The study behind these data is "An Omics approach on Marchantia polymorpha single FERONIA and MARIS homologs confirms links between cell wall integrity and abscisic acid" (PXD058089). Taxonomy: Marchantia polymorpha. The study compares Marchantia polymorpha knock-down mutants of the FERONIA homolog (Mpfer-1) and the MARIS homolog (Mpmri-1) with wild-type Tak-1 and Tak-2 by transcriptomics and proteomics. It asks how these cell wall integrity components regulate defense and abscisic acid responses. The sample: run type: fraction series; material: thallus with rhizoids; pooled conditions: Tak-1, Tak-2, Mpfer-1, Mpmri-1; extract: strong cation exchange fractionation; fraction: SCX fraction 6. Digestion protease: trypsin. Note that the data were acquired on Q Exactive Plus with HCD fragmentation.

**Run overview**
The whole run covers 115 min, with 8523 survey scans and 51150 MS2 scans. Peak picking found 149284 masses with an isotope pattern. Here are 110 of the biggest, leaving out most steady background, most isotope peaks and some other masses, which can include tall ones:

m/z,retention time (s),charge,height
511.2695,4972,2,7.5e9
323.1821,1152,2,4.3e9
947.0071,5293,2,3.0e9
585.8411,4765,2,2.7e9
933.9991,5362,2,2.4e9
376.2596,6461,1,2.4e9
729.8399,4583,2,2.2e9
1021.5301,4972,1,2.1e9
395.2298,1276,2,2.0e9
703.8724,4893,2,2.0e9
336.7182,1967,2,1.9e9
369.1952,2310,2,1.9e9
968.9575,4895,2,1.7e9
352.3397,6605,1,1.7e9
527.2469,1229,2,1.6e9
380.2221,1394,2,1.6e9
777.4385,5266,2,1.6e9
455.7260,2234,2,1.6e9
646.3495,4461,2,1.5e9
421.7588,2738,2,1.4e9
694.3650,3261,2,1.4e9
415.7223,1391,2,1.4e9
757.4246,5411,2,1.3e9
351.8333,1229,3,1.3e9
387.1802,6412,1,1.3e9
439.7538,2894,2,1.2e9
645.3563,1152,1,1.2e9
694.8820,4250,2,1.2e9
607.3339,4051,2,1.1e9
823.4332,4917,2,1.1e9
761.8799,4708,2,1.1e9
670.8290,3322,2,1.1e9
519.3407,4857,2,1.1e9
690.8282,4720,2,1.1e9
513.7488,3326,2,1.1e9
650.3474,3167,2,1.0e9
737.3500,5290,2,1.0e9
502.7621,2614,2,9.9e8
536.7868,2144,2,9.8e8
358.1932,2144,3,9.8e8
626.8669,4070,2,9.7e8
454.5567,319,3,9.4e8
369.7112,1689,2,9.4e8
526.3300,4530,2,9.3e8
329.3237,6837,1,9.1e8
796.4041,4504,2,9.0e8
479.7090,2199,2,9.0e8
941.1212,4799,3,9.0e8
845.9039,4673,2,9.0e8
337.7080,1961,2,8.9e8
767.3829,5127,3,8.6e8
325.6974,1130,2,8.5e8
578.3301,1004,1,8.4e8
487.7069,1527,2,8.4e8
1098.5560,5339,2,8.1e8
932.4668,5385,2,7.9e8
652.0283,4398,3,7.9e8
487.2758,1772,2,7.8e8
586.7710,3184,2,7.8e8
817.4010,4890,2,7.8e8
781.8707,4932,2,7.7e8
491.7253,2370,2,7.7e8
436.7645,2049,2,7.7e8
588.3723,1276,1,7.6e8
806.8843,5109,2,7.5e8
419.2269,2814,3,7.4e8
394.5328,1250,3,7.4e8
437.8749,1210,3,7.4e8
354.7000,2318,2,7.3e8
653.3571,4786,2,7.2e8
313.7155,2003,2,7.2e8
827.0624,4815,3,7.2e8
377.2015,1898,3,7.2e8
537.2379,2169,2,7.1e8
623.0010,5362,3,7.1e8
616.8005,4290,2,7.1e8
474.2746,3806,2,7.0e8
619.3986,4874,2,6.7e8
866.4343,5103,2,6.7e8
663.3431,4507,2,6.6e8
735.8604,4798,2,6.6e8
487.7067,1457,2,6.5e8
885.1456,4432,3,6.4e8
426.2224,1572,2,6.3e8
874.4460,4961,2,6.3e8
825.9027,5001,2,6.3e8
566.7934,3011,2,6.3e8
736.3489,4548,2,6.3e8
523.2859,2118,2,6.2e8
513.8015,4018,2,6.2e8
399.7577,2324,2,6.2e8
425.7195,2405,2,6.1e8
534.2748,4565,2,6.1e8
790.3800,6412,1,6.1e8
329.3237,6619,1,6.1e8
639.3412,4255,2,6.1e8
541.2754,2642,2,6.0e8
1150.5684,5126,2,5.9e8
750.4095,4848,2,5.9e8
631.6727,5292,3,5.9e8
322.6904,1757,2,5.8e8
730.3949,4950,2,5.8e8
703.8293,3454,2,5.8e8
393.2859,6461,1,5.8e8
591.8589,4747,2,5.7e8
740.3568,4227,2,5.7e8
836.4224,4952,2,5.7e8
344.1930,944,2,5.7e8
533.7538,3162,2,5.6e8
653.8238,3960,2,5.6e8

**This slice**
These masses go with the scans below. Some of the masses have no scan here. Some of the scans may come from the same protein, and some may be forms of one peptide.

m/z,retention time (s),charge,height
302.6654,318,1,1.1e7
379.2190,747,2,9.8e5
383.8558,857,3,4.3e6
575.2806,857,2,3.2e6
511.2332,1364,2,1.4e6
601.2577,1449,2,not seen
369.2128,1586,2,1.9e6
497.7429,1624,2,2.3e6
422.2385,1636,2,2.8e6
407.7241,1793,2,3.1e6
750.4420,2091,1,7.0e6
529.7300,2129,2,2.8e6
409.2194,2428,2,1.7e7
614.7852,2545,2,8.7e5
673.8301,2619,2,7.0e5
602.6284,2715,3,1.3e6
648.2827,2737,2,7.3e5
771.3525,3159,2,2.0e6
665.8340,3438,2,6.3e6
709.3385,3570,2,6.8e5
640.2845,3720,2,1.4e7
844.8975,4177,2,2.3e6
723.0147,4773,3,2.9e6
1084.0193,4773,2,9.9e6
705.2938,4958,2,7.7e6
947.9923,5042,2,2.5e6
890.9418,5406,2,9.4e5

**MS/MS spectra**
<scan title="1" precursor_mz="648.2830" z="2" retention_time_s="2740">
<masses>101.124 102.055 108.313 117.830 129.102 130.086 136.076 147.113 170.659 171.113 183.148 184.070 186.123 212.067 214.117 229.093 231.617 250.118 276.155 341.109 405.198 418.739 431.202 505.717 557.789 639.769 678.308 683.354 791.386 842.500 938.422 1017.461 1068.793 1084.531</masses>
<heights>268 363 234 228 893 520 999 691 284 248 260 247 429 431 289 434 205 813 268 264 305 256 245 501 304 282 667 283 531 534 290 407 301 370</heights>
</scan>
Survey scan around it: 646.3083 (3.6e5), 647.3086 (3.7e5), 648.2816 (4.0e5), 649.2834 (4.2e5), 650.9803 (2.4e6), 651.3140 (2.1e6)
Candidate: NNEM(ox)LSWEEK - near certain
Source protein: Phytoene dehydrogenase (AXG93_2255s1080, A0A176W9U0)
Matched peaks:
| m/z | ion |
|---|---|
| 102.055 | Imm-E |
| 129.102 | y(1)-H2O |
| 130.086 | y(1)-NH3 |
| 147.113 | y(1) |
| 212.067 | b(2)-NH3 |
| 229.093 | b(2) |
| 276.155 | y(2) |
| 341.109 | b(3)-NH3 |
| 405.198 | y(3) |
| 639.769 | p-NH3^2+ |
| 678.308 | y(5) |
| 791.386 | y(6) |
| 938.422 | y(7) |

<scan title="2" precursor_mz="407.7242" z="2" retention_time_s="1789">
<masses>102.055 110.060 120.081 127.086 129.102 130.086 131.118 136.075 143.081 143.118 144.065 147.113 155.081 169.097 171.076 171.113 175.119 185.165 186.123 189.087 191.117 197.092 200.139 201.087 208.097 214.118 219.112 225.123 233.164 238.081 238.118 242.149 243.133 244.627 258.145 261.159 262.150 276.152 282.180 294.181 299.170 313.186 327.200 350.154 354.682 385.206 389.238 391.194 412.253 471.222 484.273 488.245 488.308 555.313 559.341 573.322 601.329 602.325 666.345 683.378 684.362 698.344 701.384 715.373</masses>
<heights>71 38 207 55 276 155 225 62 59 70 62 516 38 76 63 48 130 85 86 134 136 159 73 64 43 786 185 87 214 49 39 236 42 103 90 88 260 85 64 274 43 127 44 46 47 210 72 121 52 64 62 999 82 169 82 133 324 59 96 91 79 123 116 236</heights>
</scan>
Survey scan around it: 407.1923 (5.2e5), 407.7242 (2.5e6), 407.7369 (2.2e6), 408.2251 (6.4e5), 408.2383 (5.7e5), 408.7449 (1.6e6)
Candidate: VNLPESR - near certain
Source protein: CRM domain-containing protein (Mp_3g06280, A0AAF6AXZ3)
Matched peaks:
| m/z | ion |
|---|---|
| 102.055 | Imm-E |
| 175.119 | y(1) |
| 186.123 | a(2) |
| 197.092 | b(2)-NH3 |
| 214.118 | b(2) |
| 244.627 | y(4)^2+ |
| 262.150 | y(2) |
| 327.200 | b(3) |
| 391.194 | y(3) |
| 471.222 | y(4)-NH3 |
| 488.245 | y(4) |
| 601.329 | y(5) |
| 698.344 | y(6)-NH3 |
| 715.373 | y(6) |

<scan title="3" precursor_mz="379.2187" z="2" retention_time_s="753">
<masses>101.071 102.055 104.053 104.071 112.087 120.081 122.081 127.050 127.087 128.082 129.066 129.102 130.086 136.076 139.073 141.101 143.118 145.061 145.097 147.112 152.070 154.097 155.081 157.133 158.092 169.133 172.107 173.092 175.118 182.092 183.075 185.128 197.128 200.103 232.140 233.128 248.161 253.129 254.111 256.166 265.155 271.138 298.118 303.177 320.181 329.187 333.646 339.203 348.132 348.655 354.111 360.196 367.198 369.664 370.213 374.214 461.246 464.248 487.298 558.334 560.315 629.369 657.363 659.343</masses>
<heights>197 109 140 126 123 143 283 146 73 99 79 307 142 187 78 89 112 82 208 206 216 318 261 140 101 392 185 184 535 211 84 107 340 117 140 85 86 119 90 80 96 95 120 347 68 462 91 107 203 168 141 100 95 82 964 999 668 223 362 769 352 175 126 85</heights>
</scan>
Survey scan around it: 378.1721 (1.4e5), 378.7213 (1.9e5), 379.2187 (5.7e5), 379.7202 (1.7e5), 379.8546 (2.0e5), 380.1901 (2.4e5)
Candidate: QAALAAGR - near certain
Source protein: Amine oxidase domain-containing protein (Mp_1g00700, A0AAF6AK15)
Matched peaks:
| m/z | ion |
|---|---|
| 101.071 | a(1) |
| 112.087 | Imm-R-NH3 |
| 129.066 | int(AG) |
| 157.133 | int(AL-CO) |
| 158.092 | y(1)-NH3 |
| 172.107 | a(2) |
| 175.118 | y(1) |
| 182.092 | b(2)-H2O |
| 183.075 | b(2)-NH3 |
| 185.128 | int(AL) |
| 200.103 | b(2) |
| 232.140 | y(2) |
| 253.129 | b(3)-H2O |
| 254.111 | b(3)-NH3 |
| 256.166 | int(AAL) |
| 271.138 | b(3) |
| 303.177 | y(3) |
| 367.198 | b(4)-NH3 |
| 370.213 | p-H2O^2+ |
| 374.214 | y(4) |
| 487.298 | y(5) |
| 558.334 | y(6) |
| 629.369 | y(7) |

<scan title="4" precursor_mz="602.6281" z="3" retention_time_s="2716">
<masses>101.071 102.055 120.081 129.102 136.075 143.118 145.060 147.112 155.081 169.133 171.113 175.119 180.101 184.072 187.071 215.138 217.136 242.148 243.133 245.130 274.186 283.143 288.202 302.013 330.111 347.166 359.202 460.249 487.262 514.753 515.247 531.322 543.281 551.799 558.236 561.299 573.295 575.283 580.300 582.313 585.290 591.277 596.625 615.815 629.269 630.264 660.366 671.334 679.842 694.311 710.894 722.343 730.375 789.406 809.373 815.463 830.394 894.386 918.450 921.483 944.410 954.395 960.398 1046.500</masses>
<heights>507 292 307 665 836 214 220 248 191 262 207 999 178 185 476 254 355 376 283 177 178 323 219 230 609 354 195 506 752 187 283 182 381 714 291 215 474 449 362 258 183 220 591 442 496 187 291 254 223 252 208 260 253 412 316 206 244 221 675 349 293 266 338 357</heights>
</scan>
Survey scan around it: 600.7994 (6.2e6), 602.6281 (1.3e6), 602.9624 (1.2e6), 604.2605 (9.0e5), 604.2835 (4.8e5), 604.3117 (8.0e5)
Candidate: QAM(ox)TQALQEEEEKVR - near certain
Source protein: CRM domain-containing protein (Mp_3g06280, A0AAF6AXZ3)
Matched peaks:
| m/z | ion |
|---|---|
| 101.071 | a(1) |
| 102.055 | Imm-E |
| 175.119 | y(1) |
| 274.186 | y(2) |
| 330.111 | b(3)-NH3 |
| 514.753 | y(8)-H2O^2+ |
| 515.247 | y(8)-NH3^2+ |
| 531.322 | y(4) |
| 558.236 | b(5)-H2O |
| 580.300 | y(9)^2+ |
| 596.625 | p-H2O^3+ |
| 615.815 | y(10)^2+ |
| 629.269 | b(6)-H2O |
| 660.366 | y(5) |
| 671.334 | y(11)-NH3^2+ |
| 679.842 | y(11)^2+ |
| 730.375 | y(12)^2+ |
| 789.406 | y(6) |
| 830.394 | y(14)-H2O^2+ |
| 918.450 | y(7) |
| 1046.500 | y(8) |

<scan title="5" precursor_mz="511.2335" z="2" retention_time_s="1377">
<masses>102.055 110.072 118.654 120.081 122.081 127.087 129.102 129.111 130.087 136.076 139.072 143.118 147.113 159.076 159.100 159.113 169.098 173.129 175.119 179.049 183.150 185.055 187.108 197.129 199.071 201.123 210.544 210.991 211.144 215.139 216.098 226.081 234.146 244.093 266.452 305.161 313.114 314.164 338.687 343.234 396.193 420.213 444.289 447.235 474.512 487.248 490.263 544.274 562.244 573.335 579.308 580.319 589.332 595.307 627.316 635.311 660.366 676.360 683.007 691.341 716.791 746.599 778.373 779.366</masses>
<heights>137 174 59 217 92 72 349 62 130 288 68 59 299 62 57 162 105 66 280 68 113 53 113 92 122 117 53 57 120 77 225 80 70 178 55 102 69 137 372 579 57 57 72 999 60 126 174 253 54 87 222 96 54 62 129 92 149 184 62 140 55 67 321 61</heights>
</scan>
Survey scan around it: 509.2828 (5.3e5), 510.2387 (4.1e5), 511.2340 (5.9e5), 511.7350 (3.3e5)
Candidate: NESFGPGGEK - near certain
Source protein: 30S ribosomal protein S21, chloroplastic (Mp_4g21580, A0AAF6BCC3)
Matched peaks:
| m/z | ion |
|---|---|
| 102.055 | Imm-E |
| 120.081 | Imm-F |
| 129.102 | y(1)-H2O |
| 130.087 | y(1)-NH3 |
| 147.113 | y(1) |
| 216.098 | a(2) |
| 226.081 | b(2)-H2O |
| 244.093 | b(2) |
| 313.114 | b(3)-H2O |
| 487.248 | y(5) |
| 544.274 | y(6) |
| 691.341 | y(7) |
| 778.373 | y(8) |

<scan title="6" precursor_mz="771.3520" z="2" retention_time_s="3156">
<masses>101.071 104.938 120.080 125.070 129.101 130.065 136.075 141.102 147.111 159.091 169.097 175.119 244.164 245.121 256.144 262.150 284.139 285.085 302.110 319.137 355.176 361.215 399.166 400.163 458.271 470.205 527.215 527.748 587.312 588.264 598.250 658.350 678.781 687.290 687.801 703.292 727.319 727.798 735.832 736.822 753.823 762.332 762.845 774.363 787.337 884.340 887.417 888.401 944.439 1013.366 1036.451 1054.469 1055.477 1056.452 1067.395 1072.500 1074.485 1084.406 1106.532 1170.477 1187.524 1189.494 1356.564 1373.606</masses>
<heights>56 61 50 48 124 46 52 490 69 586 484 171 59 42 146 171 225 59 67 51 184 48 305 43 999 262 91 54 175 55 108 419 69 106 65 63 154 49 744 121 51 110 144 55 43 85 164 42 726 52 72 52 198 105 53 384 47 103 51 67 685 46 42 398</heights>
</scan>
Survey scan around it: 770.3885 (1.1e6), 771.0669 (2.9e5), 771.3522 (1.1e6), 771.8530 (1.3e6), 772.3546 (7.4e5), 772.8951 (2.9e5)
Candidate: APWDQGNDAEPVSR - near certain
Source protein: CRM domain-containing protein (Mp_3g06280, A0AAF6AXZ3)
Matched peaks:
| m/z | ion |
|---|---|
| 101.071 | Imm-Q |
| 141.102 | a(2) |
| 159.091 | Imm-W |
| 169.097 | b(2) |
| 175.119 | y(1) |
| 245.121 | y(2)-NH3 |
| 256.144 | int(PW-CO) |
| 262.150 | y(2) |
| 284.139 | int(PW) |
| 302.110 | int(WD) |
| 355.176 | b(3) |
| 361.215 | y(3) |
| 399.166 | int(PWD) |
| 458.271 | y(4) |
| 470.205 | b(4) |
| 527.748 | y(10)-H2O^2+ |
| 587.312 | y(5) |
| 658.350 | y(6) |
| 727.319 | y(13)-NH3^2+ |
| 735.832 | y(13)^2+ |
| 887.417 | y(8) |
| 944.439 | y(9) |
| 1055.477 | y(10)-NH3 |
| 1067.395 | b(10)-NH3 |
| 1072.500 | y(10) |
| 1187.524 | y(11) |
| 1373.606 | y(12) |

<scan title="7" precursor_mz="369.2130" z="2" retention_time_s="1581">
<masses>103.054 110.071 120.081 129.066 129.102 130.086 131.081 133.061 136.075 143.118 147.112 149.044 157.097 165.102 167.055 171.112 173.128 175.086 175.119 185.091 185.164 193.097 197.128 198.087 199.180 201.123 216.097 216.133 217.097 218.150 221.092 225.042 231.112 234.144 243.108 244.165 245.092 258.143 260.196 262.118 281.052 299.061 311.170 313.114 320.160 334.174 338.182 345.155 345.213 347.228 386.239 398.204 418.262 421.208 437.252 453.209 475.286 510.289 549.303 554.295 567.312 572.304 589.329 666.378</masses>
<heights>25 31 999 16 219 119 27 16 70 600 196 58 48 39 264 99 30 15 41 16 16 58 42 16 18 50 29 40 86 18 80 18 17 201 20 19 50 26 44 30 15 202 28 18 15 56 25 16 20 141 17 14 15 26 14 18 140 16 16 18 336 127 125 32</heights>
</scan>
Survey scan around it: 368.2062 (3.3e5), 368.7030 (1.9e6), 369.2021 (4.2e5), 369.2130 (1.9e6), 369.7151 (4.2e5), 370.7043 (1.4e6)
Candidate: AVGYLSK - near certain
Source protein: CRM domain-containing protein (Mp_3g06280, A0AAF6AXZ3)
Matched peaks:
| m/z | ion |
|---|---|
| 129.102 | y(1)-H2O |
| 130.086 | y(1)-NH3 |
| 136.075 | Imm-Y |
| 143.118 | a(2) |
| 147.112 | y(1) |
| 171.112 | b(2) |
| 216.133 | y(2)-H2O |
| 234.144 | y(2) |
| 320.160 | int(VGY) |
| 334.174 | int(GYL) |
| 347.228 | y(3) |
| 421.208 | int(GYLS) |
| 510.289 | y(4) |
| 549.303 | y(5)-H2O |
| 567.312 | y(5) |
| 666.378 | y(6) |

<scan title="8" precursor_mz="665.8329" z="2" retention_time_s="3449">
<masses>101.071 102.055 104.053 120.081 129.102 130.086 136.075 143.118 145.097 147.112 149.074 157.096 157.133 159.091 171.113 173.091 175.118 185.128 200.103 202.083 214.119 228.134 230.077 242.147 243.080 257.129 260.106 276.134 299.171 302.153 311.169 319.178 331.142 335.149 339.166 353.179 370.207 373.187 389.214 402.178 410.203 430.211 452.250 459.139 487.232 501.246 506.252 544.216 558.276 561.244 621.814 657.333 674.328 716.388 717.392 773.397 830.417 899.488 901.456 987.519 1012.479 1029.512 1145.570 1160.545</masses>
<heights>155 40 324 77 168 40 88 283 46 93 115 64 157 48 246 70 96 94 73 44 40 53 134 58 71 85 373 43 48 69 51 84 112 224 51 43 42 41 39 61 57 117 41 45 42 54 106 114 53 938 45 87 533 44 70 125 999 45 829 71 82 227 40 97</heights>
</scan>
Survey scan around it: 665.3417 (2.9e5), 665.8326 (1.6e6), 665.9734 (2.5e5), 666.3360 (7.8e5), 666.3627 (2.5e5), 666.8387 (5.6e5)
Candidate: AVMQAGVIPEC(cam)R - near certain
Source protein: 30S ribosomal protein S21, chloroplastic (Mp_4g21580, A0AAF6BCC3)
Matched peaks:
| m/z | ion |
|---|---|
| 101.071 | Imm-Q |
| 102.055 | Imm-E |
| 104.053 | Imm-M |
| 129.102 | int(GV-CO) |
| 143.118 | a(2) |
| 157.096 | int(GV) |
| 171.113 | b(2) |
| 175.118 | y(1) |
| 200.103 | int(QA) |
| 228.134 | int(AGV) |
| 260.106 | int(MQ) |
| 302.153 | b(3) |
| 331.142 | int(MQA) |
| 335.149 | y(2) |
| 430.211 | b(4) |
| 501.246 | b(5) |
| 506.252 | y(9)-H2O^2+ |
| 544.216 | y(4)-NH3 |
| 561.244 | y(4) |
| 657.333 | b(7) |
| 674.328 | y(5) |
| 773.397 | y(6) |
| 830.417 | y(7) |
| 901.456 | y(8) |
| 1012.479 | y(9)-NH3 |
| 1029.512 | y(9) |
| 1160.545 | y(10) |

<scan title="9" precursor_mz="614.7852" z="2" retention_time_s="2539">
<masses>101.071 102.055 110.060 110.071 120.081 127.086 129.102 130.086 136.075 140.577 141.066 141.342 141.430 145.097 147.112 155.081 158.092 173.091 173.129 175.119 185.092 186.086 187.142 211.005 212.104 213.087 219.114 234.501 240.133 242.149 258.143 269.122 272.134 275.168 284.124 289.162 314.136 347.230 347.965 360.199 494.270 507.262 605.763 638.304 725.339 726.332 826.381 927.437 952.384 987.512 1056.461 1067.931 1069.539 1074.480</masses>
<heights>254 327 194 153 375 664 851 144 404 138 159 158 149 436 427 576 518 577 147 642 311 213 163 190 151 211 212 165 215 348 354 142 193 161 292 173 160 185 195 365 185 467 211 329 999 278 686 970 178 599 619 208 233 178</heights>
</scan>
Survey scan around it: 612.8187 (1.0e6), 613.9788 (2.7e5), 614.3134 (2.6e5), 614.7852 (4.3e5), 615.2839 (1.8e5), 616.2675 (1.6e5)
Candidate: ATETTSMFANR - near certain
Source protein: DUF676 domain-containing protein (Mp_5g02060, A0AAF6BE03)
Matched peaks:
| m/z | ion |
|---|---|
| 102.055 | Imm-E |
| 120.081 | Imm-F |
| 145.097 | a(2) |
| 155.081 | b(2)-H2O |
| 158.092 | y(1)-NH3 |
| 173.091 | b(2) |
| 175.119 | y(1) |
| 186.086 | int(AN) |
| 219.114 | int(FA) |
| 272.134 | y(2)-NH3 |
| 284.124 | b(3)-H2O |
| 289.162 | y(2) |
| 360.199 | y(3) |
| 507.262 | y(4) |
| 638.304 | y(5) |
| 725.339 | y(6) |
| 826.381 | y(7) |
| 927.437 | y(8) |
| 1056.461 | y(9) |

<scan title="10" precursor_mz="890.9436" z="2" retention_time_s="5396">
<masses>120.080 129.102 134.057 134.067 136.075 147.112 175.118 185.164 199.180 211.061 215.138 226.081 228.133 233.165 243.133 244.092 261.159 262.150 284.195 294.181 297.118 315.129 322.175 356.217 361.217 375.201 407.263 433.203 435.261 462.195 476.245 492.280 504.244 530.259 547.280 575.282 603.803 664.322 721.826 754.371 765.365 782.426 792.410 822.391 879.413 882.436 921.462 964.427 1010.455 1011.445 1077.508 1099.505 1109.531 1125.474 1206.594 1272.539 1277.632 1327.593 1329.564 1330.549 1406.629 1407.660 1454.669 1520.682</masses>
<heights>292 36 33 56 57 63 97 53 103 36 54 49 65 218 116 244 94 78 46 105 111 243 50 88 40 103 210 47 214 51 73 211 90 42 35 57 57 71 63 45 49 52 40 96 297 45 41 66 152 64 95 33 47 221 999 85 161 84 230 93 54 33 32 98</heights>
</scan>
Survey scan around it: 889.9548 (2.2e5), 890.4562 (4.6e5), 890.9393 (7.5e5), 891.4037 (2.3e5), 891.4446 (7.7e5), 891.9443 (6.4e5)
Candidate: FINEAPSTELEDFLR - near certain
Source protein: non-specific serine/threonine protein kinase (AXG93_1626s1030, A0A176WAC8)
Matched peaks:
| m/z | ion |
|---|---|
| 120.080 | Imm-F |
| 175.118 | y(1) |
| 233.165 | a(2) |
| 261.159 | b(2) |
| 297.118 | int(NEA-H2O) |
| 315.129 | int(NEA) |
| 375.201 | b(3) |
| 476.245 | a(4) |
| 504.244 | b(4) |
| 575.282 | b(5) |
| 603.803 | y(10)^2+ |
| 921.462 | y(7) |
| 1109.531 | y(9) |
| 1206.594 | y(10) |
| 1277.632 | y(11) |
| 1329.564 | b(12)-NH3 |

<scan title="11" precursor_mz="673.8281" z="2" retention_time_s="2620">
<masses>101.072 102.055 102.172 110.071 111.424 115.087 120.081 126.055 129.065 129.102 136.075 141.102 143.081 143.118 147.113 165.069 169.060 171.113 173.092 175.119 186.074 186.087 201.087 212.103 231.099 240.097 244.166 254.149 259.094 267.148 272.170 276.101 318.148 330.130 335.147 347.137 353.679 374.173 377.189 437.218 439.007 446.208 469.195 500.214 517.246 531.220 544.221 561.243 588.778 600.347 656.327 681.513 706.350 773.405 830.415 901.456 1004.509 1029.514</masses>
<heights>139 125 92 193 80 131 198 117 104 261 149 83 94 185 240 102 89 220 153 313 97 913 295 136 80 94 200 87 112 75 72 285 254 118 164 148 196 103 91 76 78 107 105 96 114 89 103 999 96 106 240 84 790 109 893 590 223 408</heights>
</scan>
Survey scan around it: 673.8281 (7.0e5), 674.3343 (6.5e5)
Against scan 8, the neutral mass is about 15.99 Da heavier. Recurring here: that scan's b(2), y(1), y(2), y(4), y(6), y(7), y(8) and y(9). Moved by the same mass: that scan's b(3) to 318.148, b(4) to 446.208, b(5) to 517.246.
Candidate: AVM(ox)QAGVIPEC(cam)R - very likely
Source protein: 30S ribosomal protein S21, chloroplastic (Mp_4g21580, A0AAF6BCC3)
Matched peaks:
| m/z | ion |
|---|---|
| 101.072 | Imm-Q |
| 102.055 | Imm-E |
| 129.065 | int(AG) |
| 143.118 | a(2) |
| 171.113 | b(2) |
| 175.119 | y(1) |
| 254.149 | b(3)-CH4SO |
| 276.101 | int(M(ox)Q) |
| 318.148 | b(3) |
| 335.147 | y(2) |
| 347.137 | int(M(ox)QA) |
| 446.208 | b(4) |
| 500.214 | b(5)-NH3 |
| 517.246 | b(5) |
| 544.221 | y(4)-NH3 |
| 561.243 | y(4) |
| 588.778 | y(10)^2+ |
| 656.327 | y(5)-H2O |
| 773.405 | y(6) |
| 830.415 | y(7) |
| 901.456 | y(8) |
| 1029.514 | y(9) |

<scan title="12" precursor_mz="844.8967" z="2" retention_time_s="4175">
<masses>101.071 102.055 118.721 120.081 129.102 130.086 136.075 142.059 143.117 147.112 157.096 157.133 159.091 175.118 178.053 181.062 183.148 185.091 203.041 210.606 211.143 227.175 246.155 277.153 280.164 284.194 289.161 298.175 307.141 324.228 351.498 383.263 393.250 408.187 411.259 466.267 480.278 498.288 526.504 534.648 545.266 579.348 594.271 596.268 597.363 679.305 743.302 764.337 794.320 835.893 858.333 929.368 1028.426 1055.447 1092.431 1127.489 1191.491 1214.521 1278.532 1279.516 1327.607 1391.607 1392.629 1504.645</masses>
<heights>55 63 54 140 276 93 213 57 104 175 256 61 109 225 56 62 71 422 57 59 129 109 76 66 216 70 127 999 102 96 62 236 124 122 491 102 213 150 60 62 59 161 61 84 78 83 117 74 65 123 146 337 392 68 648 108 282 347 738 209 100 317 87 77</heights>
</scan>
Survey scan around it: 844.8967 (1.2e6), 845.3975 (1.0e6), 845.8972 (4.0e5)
Candidate: SPLLSVYADM(ox)STTC(cam)K - near certain
Source protein: Phytoene dehydrogenase (AXG93_2255s1080, A0A176W9U0)
Matched peaks:
| m/z | ion |
|---|---|
| 129.102 | y(1)-H2O |
| 130.086 | y(1)-NH3 |
| 136.075 | Imm-Y |
| 147.112 | y(1) |
| 157.096 | a(2) |
| 183.148 | int(PL-CO) |
| 185.091 | b(2) |
| 211.143 | int(PL) |
| 227.175 | int(LL) |
| 280.164 | b(3)-H2O |
| 298.175 | b(3) |
| 307.141 | y(2) |
| 324.228 | int(PLL) |
| 383.263 | a(4) |
| 393.250 | b(4)-H2O |
| 408.187 | y(3) |
| 411.259 | b(4) |
| 480.278 | b(5)-H2O |
| 498.288 | b(5) |
| 579.348 | b(6)-H2O |
| 596.268 | y(5) |
| 597.363 | b(6) |
| 679.305 | y(6)-CH4SO |
| 743.302 | y(6) |
| 835.893 | p-H2O^2+ |
| 858.333 | y(7) |
| 929.368 | y(8) |
| 1028.426 | y(9)-CH4SO |
| 1092.431 | y(9) |
| 1191.491 | y(10) |
| 1278.532 | y(11) |
| 1327.607 | y(12)-CH4SO |
| 1391.607 | y(12) |

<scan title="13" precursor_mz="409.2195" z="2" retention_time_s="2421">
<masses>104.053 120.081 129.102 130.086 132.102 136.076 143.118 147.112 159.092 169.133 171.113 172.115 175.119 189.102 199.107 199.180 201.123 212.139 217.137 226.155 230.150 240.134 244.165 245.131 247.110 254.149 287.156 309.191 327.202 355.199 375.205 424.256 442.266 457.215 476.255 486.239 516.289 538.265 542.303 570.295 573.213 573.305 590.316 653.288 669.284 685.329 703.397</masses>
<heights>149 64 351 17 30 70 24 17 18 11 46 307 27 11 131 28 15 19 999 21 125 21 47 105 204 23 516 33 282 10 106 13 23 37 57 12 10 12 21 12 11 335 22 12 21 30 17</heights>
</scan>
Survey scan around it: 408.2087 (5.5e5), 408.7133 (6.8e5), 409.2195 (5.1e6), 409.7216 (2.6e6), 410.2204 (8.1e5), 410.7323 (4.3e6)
Candidate: not identified

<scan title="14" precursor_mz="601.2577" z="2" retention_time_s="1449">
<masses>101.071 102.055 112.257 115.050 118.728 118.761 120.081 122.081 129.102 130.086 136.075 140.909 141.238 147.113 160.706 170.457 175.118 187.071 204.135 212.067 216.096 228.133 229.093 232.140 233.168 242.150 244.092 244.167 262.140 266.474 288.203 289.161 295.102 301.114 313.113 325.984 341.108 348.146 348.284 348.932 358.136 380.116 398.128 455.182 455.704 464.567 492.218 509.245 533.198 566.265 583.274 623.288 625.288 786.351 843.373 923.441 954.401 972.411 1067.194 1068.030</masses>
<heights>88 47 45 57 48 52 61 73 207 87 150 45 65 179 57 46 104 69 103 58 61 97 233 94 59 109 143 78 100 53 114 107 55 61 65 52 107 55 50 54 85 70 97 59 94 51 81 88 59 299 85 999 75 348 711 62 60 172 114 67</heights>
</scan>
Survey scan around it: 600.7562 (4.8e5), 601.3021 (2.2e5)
Candidate: GGNEGYGGGYGGR isolated at M+1 - near certain
Source protein: CRM domain-containing protein (Mp_3g06280, A0AAF6AXZ3)
Matched peaks:
| m/z | ion |
|---|---|
| 102.055 | Imm-E |
| 115.050 | b(2) |
| 136.075 | Imm-Y |
| 175.118 | y(1) |
| 187.071 | int(EG) |
| 212.067 | b(3)-NH3 |
| 216.096 | int(NE-CO) |
| 229.093 | b(3) |
| 232.140 | y(2) |
| 244.092 | int(NE) |
| 289.161 | y(3) |
| 301.114 | int(GNE) |
| 341.108 | b(4)-NH3 |
| 358.136 | b(4) |
| 398.128 | b(5)-NH3 |
| 492.218 | y(5)-NH3 |
| 509.245 | y(5) |
| 566.265 | y(6) |
| 623.288 | y(7) |
| 786.351 | y(8) |
| 843.373 | y(9) |
| 954.401 | y(10)-H2O |
| 972.411 | y(10) |

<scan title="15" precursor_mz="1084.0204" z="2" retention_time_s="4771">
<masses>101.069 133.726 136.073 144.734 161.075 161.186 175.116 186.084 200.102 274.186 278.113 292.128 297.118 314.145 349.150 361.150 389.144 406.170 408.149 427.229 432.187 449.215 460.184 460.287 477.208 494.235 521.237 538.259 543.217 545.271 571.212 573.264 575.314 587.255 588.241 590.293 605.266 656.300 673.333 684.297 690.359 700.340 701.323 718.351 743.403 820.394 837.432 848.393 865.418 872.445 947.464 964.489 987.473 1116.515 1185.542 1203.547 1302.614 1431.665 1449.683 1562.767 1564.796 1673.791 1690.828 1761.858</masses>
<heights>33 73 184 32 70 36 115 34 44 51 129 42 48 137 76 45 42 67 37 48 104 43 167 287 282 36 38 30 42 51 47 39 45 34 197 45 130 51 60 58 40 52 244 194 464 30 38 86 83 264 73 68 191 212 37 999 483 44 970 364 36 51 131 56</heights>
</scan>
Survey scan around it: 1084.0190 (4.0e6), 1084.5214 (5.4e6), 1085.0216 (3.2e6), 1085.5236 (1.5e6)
Candidate: GAYNAQIFVSEDEPADSVVR - near certain
Source protein: 30S ribosomal protein S21, chloroplastic (Mp_4g21580, A0AAF6BCC3)
Matched peaks:
| m/z | ion |
|---|---|
| 101.069 | a(2) |
| 136.073 | Imm-Y |
| 200.102 | int(AQ) |
| 274.186 | y(2) |
| 278.113 | int(YN) |
| 292.128 | b(3) |
| 314.145 | int(NAQ) |
| 349.150 | int(AYN) |
| 389.144 | b(4)-NH3 |
| 406.170 | b(4) |
| 427.229 | int(NAQI) |
| 449.215 | a(5) |
| 460.184 | b(5)-NH3 |
| 460.287 | y(4) |
| 477.208 | b(5) |
| 575.314 | y(5) |
| 587.255 | b(6)-H2O |
| 588.241 | b(6)-NH3 |
| 605.266 | b(6) |
| 690.359 | a(7) |
| 700.340 | b(7)-H2O |
| 701.323 | b(7)-NH3 |
| 718.351 | b(7) |
| 743.403 | y(7) |
| 848.393 | b(8)-NH3 |
| 865.418 | b(8) |
| 872.445 | y(8) |
| 947.464 | b(9)-NH3 |
| 964.489 | b(9) |
| 987.473 | y(9) |
| 1116.515 | y(10) |
| 1185.542 | y(11)-H2O |
| 1203.547 | y(11) |
| 1302.614 | y(12) |
| 1431.665 | y(13)-H2O |
| 1449.683 | y(13) |
| 1562.767 | y(14) |
| 1673.791 | y(15)-NH3 |
| 1690.828 | y(15) |
| 1761.858 | y(16) |

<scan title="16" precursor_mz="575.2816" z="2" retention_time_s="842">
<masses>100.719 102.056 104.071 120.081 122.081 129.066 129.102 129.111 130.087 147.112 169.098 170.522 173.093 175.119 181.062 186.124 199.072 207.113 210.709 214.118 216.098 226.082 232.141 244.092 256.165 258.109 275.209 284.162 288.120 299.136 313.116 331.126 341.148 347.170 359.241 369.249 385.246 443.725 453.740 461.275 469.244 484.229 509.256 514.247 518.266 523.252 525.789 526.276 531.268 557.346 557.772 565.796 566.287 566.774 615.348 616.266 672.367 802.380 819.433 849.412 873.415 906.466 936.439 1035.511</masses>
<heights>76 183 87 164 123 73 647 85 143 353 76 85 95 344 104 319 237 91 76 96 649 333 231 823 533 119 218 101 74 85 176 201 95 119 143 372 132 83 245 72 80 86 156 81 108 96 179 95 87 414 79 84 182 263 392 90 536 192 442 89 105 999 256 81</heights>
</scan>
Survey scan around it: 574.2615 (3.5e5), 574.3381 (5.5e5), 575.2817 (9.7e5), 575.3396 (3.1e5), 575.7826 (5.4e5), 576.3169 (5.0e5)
Against scan 5, the neutral mass is about 128.10 Da heavier. Shared peaks include scan 5's b(2) and y(1). Moved by the same mass: that scan's y(5) to 615.348 (y(6) here), y(6) to 672.367 (y(7) here), y(7) to 819.433 (y(8) here), y(8) to 906.466 (y(9) here).
Candidate: NESFGPGGEKK - near certain
Source protein: 30S ribosomal protein S21, chloroplastic (Mp_4g21580, A0AAF6BCC3)
Matched peaks:
| m/z | ion |
|---|---|
| 102.056 | Imm-E |
| 120.081 | Imm-F |
| 129.102 | y(1)-H2O |
| 130.087 | y(1)-NH3 |
| 147.112 | y(1) |
| 216.098 | a(2) |
| 226.082 | b(2)-H2O |
| 244.092 | b(2) |
| 275.209 | y(2) |
| 313.116 | b(3)-H2O |
| 331.126 | b(3) |
| 341.148 | int(PGGE) |
| 453.740 | y(9)^2+ |
| 461.275 | y(4) |
| 469.244 | int(PGGEK) |
| 509.256 | y(10)-H2O^2+ |
| 518.266 | y(10)^2+ |
| 566.774 | p-NH3^2+ |
| 615.348 | y(6) |
| 672.367 | y(7) |
| 819.433 | y(8) |
| 906.466 | y(9) |
| 1035.511 | y(10) |

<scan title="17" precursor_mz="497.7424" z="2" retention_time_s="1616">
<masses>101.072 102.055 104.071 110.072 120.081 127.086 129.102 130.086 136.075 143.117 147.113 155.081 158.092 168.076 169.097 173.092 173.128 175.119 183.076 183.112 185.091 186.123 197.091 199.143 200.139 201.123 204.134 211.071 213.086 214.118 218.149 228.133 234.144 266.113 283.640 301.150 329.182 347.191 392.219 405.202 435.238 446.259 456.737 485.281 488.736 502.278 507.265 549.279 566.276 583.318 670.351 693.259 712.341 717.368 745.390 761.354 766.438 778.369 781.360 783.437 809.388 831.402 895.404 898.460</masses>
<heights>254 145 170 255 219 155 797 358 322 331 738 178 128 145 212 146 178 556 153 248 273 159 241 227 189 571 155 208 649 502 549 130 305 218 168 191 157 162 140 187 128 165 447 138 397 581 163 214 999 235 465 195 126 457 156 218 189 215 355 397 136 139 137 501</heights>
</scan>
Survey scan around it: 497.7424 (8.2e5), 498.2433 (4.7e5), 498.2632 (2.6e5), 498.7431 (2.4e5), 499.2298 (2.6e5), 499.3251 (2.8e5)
Candidate: QGPYNM(ox)IR - near certain
Source protein: non-specific serine/threonine protein kinase (AXG93_1626s1030, A0A176WAC8)
Matched peaks:
| m/z | ion |
|---|---|
| 101.072 | a(1) |
| 136.075 | Imm-Y |
| 158.092 | a(2) |
| 168.076 | b(2)-H2O |
| 175.119 | y(1) |
| 266.113 | b(3)-NH3 |
| 405.202 | y(6)^2+ |
| 435.238 | y(3) |
| 485.281 | y(4)-CH4SO |
| 488.736 | p-H2O^2+ |
| 549.279 | y(4) |
| 712.341 | y(5) |
| 809.388 | y(6) |

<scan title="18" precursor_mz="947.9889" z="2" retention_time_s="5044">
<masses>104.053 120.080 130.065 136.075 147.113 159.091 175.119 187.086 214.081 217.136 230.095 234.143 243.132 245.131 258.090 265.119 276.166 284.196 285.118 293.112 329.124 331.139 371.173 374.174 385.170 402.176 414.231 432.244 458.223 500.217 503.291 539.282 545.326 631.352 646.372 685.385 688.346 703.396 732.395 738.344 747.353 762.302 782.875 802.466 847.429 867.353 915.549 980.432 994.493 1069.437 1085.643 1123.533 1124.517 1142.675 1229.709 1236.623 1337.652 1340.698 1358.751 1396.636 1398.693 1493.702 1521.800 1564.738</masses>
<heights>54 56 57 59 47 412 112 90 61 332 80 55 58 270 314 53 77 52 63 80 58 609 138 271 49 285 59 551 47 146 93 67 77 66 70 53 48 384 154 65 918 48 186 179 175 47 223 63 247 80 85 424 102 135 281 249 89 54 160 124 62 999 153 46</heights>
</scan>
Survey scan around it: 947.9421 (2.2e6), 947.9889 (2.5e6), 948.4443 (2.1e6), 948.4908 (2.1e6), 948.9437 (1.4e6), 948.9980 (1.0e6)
Candidate: MLEYESGGILVGTLPTSK - very likely
Source protein: CRM domain-containing protein (Mp_3g06280, A0AAF6AXZ3)
Matched peaks:
| m/z | ion |
|---|---|
| 104.053 | Imm-M |
| 136.075 | Imm-Y |
| 147.113 | y(1) |
| 217.136 | a(2) |
| 234.143 | y(2) |
| 245.131 | b(2) |
| 284.196 | int(GIL) |
| 374.174 | b(3) |
| 414.231 | y(4)-H2O |
| 432.244 | y(4) |
| 545.326 | y(5) |
| 646.372 | y(6) |
| 685.385 | y(7)-H2O |
| 703.396 | y(7) |
| 802.466 | y(8) |
| 867.353 | b(8) |
| 915.549 | y(9) |
| 980.432 | b(9) |
| 1085.643 | y(11) |
| 1142.675 | y(12) |
| 1229.709 | y(13) |
| 1358.751 | y(14) |
| 1521.800 | y(15) |
Likely interfering peptide: SGWAPC(cam)IEFDTQGAVTR (2+, m/z 947.94): y(1) 175.119, y(2) 276.166, b(3) 331.139, b(4) 402.176, y(5) 503.291, y(6) 631.352, y(7) 732.395, y(8) 847.429, y(9) 994.493, y(10) 1123.533, y(11) 1236.623, y(13) 1493.702, y(14) 1564.738

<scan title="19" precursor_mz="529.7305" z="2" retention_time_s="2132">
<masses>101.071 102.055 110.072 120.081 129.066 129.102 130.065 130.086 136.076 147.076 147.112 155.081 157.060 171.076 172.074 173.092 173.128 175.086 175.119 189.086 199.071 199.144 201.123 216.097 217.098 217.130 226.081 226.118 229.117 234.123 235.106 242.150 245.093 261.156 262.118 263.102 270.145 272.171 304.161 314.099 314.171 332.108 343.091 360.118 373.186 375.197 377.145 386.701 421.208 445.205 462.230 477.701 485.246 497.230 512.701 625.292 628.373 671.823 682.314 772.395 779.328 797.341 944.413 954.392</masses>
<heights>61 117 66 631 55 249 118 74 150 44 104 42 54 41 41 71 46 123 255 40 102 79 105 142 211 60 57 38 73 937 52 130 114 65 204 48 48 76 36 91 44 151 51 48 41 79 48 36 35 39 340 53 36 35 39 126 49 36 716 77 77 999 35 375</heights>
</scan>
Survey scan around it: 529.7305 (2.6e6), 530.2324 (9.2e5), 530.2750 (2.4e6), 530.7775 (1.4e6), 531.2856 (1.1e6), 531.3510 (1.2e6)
Candidate: NFDGYSAER - near certain
Source protein: CRM domain-containing protein (Mp_3g06280, A0AAF6AXZ3)
Matched peaks:
| m/z | ion |
|---|---|
| 102.055 | Imm-E |
| 120.081 | Imm-F |
| 136.076 | Imm-Y |
| 175.119 | y(1) |
| 234.123 | a(2) |
| 235.106 | int(FD-CO) |
| 245.093 | b(2)-NH3 |
| 262.118 | b(2) |
| 263.102 | int(FD) |
| 304.161 | y(2) |
| 360.118 | b(3)-NH3 |
| 375.197 | y(3) |
| 377.145 | b(3) |
| 445.205 | y(4)-NH3 |
| 462.230 | y(4) |
| 625.292 | y(5) |
| 682.314 | y(6) |
| 779.328 | y(7)-H2O |
| 797.341 | y(7) |
| 944.413 | y(8) |

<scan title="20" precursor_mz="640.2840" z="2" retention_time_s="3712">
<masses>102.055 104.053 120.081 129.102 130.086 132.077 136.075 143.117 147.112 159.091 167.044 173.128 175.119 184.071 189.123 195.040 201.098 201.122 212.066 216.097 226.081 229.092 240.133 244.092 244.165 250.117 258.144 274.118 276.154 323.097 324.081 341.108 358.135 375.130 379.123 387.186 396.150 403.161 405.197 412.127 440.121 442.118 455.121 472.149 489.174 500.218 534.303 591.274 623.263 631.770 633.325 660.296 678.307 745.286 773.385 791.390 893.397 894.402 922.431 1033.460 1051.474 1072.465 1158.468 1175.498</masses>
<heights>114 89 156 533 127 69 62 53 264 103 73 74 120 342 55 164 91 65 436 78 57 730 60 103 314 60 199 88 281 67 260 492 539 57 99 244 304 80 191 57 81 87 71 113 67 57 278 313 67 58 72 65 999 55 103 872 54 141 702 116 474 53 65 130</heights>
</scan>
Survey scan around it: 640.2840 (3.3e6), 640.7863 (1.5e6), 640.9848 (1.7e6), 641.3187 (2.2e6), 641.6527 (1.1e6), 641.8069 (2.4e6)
Against scan 1, this peptide measures about 16.00 Da lighter. Recurring here: that scan's b(2), y(1), y(2), y(3), y(5) and y(6). Moved by the same mass: scan 1's y(7) to 922.431.
Candidate: NNEMLSWEEK - near certain
Source protein: Phytoene dehydrogenase (AXG93_2255s1080, A0A176W9U0)
Matched peaks:
| m/z | ion |
|---|---|
| 102.055 | Imm-E |
| 104.053 | Imm-M |
| 129.102 | y(1)-H2O |
| 130.086 | y(1)-NH3 |
| 147.112 | y(1) |
| 159.091 | Imm-W |
| 173.128 | int(LS-CO) |
| 201.098 | a(2) |
| 201.122 | int(LS) |
| 212.066 | b(2)-NH3 |
| 216.097 | int(NE-CO) |
| 226.081 | int(NE-H2O) |
| 229.092 | b(2) |
| 244.092 | int(NE) |
| 258.144 | y(2)-H2O |
| 274.118 | int(SW) |
| 276.154 | y(2) |
| 341.108 | b(3)-NH3 |
| 358.135 | b(3) |
| 375.130 | int(NEM) |
| 387.186 | y(3)-H2O |
| 403.161 | int(SWE) |
| 405.197 | y(3) |
| 472.149 | b(4)-NH3 |
| 489.174 | b(4) |
| 591.274 | y(4) |
| 631.770 | p-NH3^2+ |
| 660.296 | y(5)-H2O |
| 678.307 | y(5) |
| 773.385 | y(6)-H2O |
| 791.390 | y(6) |
| 922.431 | y(7) |
| 1033.460 | y(8)-H2O |
| 1051.474 | y(8) |

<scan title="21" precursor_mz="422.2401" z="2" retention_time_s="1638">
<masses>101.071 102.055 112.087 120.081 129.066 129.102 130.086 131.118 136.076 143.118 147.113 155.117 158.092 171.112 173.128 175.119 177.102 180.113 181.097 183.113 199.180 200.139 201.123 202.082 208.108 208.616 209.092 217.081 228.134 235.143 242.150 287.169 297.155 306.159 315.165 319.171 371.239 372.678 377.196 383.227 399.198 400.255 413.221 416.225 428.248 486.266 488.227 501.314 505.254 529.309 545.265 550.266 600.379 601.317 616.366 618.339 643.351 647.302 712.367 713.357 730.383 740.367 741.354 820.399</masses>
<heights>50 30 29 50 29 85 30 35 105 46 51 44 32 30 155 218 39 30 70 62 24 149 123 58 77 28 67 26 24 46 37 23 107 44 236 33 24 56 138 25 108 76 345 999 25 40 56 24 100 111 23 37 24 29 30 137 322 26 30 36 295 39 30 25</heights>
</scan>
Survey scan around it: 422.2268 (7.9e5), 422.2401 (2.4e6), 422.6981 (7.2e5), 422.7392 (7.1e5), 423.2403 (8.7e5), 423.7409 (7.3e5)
Candidate: LSNIPGSR - very likely
Source protein: CRM domain-containing protein (Mp_3g06280, A0AAF6AXZ3)
Matched peaks:
| m/z | ion |
|---|---|
| 112.087 | Imm-R-NH3 |
| 158.092 | y(1)-NH3 |
| 173.128 | a(2) |
| 175.119 | y(1) |
| 183.113 | b(2)-H2O |
| 200.139 | int(NI-CO) |
| 201.123 | b(2) |
| 202.082 | int(SN) |
| 208.616 | y(4)^2+ |
| 228.134 | int(NI) |
| 287.169 | a(3) |
| 297.155 | b(3)-H2O |
| 315.165 | b(3) |
| 319.171 | y(3) |
| 399.198 | y(4)-NH3 |
| 400.255 | a(4) |
| 416.225 | y(4) |
| 428.248 | b(4) |
| 529.309 | y(5) |
| 643.351 | y(6) |
| 712.367 | y(7)-H2O |
| 713.357 | y(7)-NH3 |
| 730.383 | y(7) |

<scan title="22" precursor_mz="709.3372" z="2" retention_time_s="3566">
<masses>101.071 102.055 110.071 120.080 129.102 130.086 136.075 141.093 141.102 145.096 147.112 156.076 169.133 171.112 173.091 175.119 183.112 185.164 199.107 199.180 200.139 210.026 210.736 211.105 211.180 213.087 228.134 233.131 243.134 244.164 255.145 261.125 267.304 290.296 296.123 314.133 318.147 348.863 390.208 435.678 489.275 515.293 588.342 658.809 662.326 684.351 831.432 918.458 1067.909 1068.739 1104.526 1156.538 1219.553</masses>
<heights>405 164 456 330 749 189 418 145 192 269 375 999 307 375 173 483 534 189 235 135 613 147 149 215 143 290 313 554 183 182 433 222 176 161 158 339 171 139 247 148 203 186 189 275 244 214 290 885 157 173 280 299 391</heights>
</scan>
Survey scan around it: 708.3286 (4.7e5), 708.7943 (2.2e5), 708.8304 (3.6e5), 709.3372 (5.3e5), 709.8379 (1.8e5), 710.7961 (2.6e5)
Candidate: TPDWSNEVVSQR - near certain
Source protein: PAS domain-containing protein (AXG93_827s1000, A0A176WGG3)
Matched peaks:
| m/z | ion |
|---|---|
| 101.071 | Imm-Q |
| 102.055 | Imm-E |
| 171.112 | a(2) |
| 175.119 | y(1) |
| 199.107 | b(2) |
| 296.123 | b(3)-H2O |
| 314.133 | b(3) |
| 390.208 | y(3) |
| 489.275 | y(4) |
| 588.342 | y(5) |
| 658.809 | y(11)^2+ |
| 831.432 | y(7) |
| 918.458 | y(8) |
| 1104.526 | y(9) |
| 1219.553 | y(10) |

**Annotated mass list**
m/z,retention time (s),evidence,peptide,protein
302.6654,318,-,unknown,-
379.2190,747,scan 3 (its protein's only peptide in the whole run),QAALAAGR,Amine oxidase domain-containing protein (A0AAF6AK15) (rests on one peptide)
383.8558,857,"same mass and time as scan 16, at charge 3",NESFGPGGEKK,"30S ribosomal protein S21, chloroplastic (A0AAF6BCC3)"
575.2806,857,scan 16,NESFGPGGEKK,"30S ribosomal protein S21, chloroplastic (A0AAF6BCC3)"
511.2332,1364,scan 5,NESFGPGGEK,"30S ribosomal protein S21, chloroplastic (A0AAF6BCC3)"
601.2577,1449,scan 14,GGNEGYGGGYGGR isolated at M+1,CRM domain-containing protein (A0AAF6AXZ3)
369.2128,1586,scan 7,AVGYLSK,CRM domain-containing protein (A0AAF6AXZ3)
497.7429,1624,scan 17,QGPYNM(ox)IR,non-specific serine/threonine protein kinase (A0A176WAC8)
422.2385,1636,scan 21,LSNIPGSR,CRM domain-containing protein (A0AAF6AXZ3)
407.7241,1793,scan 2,VNLPESR,CRM domain-containing protein (A0AAF6AXZ3)
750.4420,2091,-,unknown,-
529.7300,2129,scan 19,NFDGYSAER,CRM domain-containing protein (A0AAF6AXZ3)
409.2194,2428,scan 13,unknown,-
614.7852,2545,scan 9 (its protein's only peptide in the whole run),ATETTSMFANR,DUF676 domain-containing protein (A0AAF6BE03) (rests on one peptide)
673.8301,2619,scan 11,AVM(ox)QAGVIPEC(cam)R,"30S ribosomal protein S21, chloroplastic (A0AAF6BCC3)"
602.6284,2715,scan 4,QAM(ox)TQALQEEEEKVR,CRM domain-containing protein (A0AAF6AXZ3)
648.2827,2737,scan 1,NNEM(ox)LSWEEK,Phytoene dehydrogenase (A0A176W9U0)
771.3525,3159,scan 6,APWDQGNDAEPVSR,CRM domain-containing protein (A0AAF6AXZ3)
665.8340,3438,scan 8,AVMQAGVIPEC(cam)R,"30S ribosomal protein S21, chloroplastic (A0AAF6BCC3)"
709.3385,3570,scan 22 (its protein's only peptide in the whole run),TPDWSNEVVSQR,PAS domain-containing protein (A0A176WGG3) (rests on one peptide)
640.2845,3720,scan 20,NNEMLSWEEK,Phytoene dehydrogenase (A0A176W9U0)
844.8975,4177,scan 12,SPLLSVYADM(ox)STTC(cam)K,Phytoene dehydrogenase (A0A176W9U0)
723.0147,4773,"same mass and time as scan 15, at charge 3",GAYNAQIFVSEDEPADSVVR,"30S ribosomal protein S21, chloroplastic (A0AAF6BCC3)"
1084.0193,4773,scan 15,GAYNAQIFVSEDEPADSVVR,"30S ribosomal protein S21, chloroplastic (A0AAF6BCC3)"
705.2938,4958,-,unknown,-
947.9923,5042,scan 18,MLEYESGGILVGTLPTSK,CRM domain-containing protein (A0AAF6AXZ3)
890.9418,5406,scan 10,FINEAPSTELEDFLR,non-specific serine/threonine protein kinase (A0A176WAC8)

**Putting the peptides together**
- Scans 1, 12 and 20: 2 peptides of Phytoene dehydrogenase (AXG93_2255s1080, A0A176W9U0). These scans cover residues 225-234 and 430-444 of its 580 residues.
- Scans 2, 4, 6, 7, 14, 18, 19 and 21: 8 peptides of CRM domain-containing protein (Mp_3g06280, A0AAF6AXZ3). These scans cover residues 187-199, 284-292, 321-327, 396-409, 470-477, 871-885, 1045-1062 and 1165-1171 of its 1430 residues.
- Scans 5, 8, 11, 15 and 16: 4 peptides of 30S ribosomal protein S21, chloroplastic (Mp_4g21580, A0AAF6BCC3). These scans cover residues 88-107, 112-123 and 154-164 of its 187 residues.
- Scans 10 and 17: 2 peptides of non-specific serine/threonine protein kinase (AXG93_1626s1030, A0A176WAC8). These scans cover residues 582-589 and 913-927 of its 1003 residues.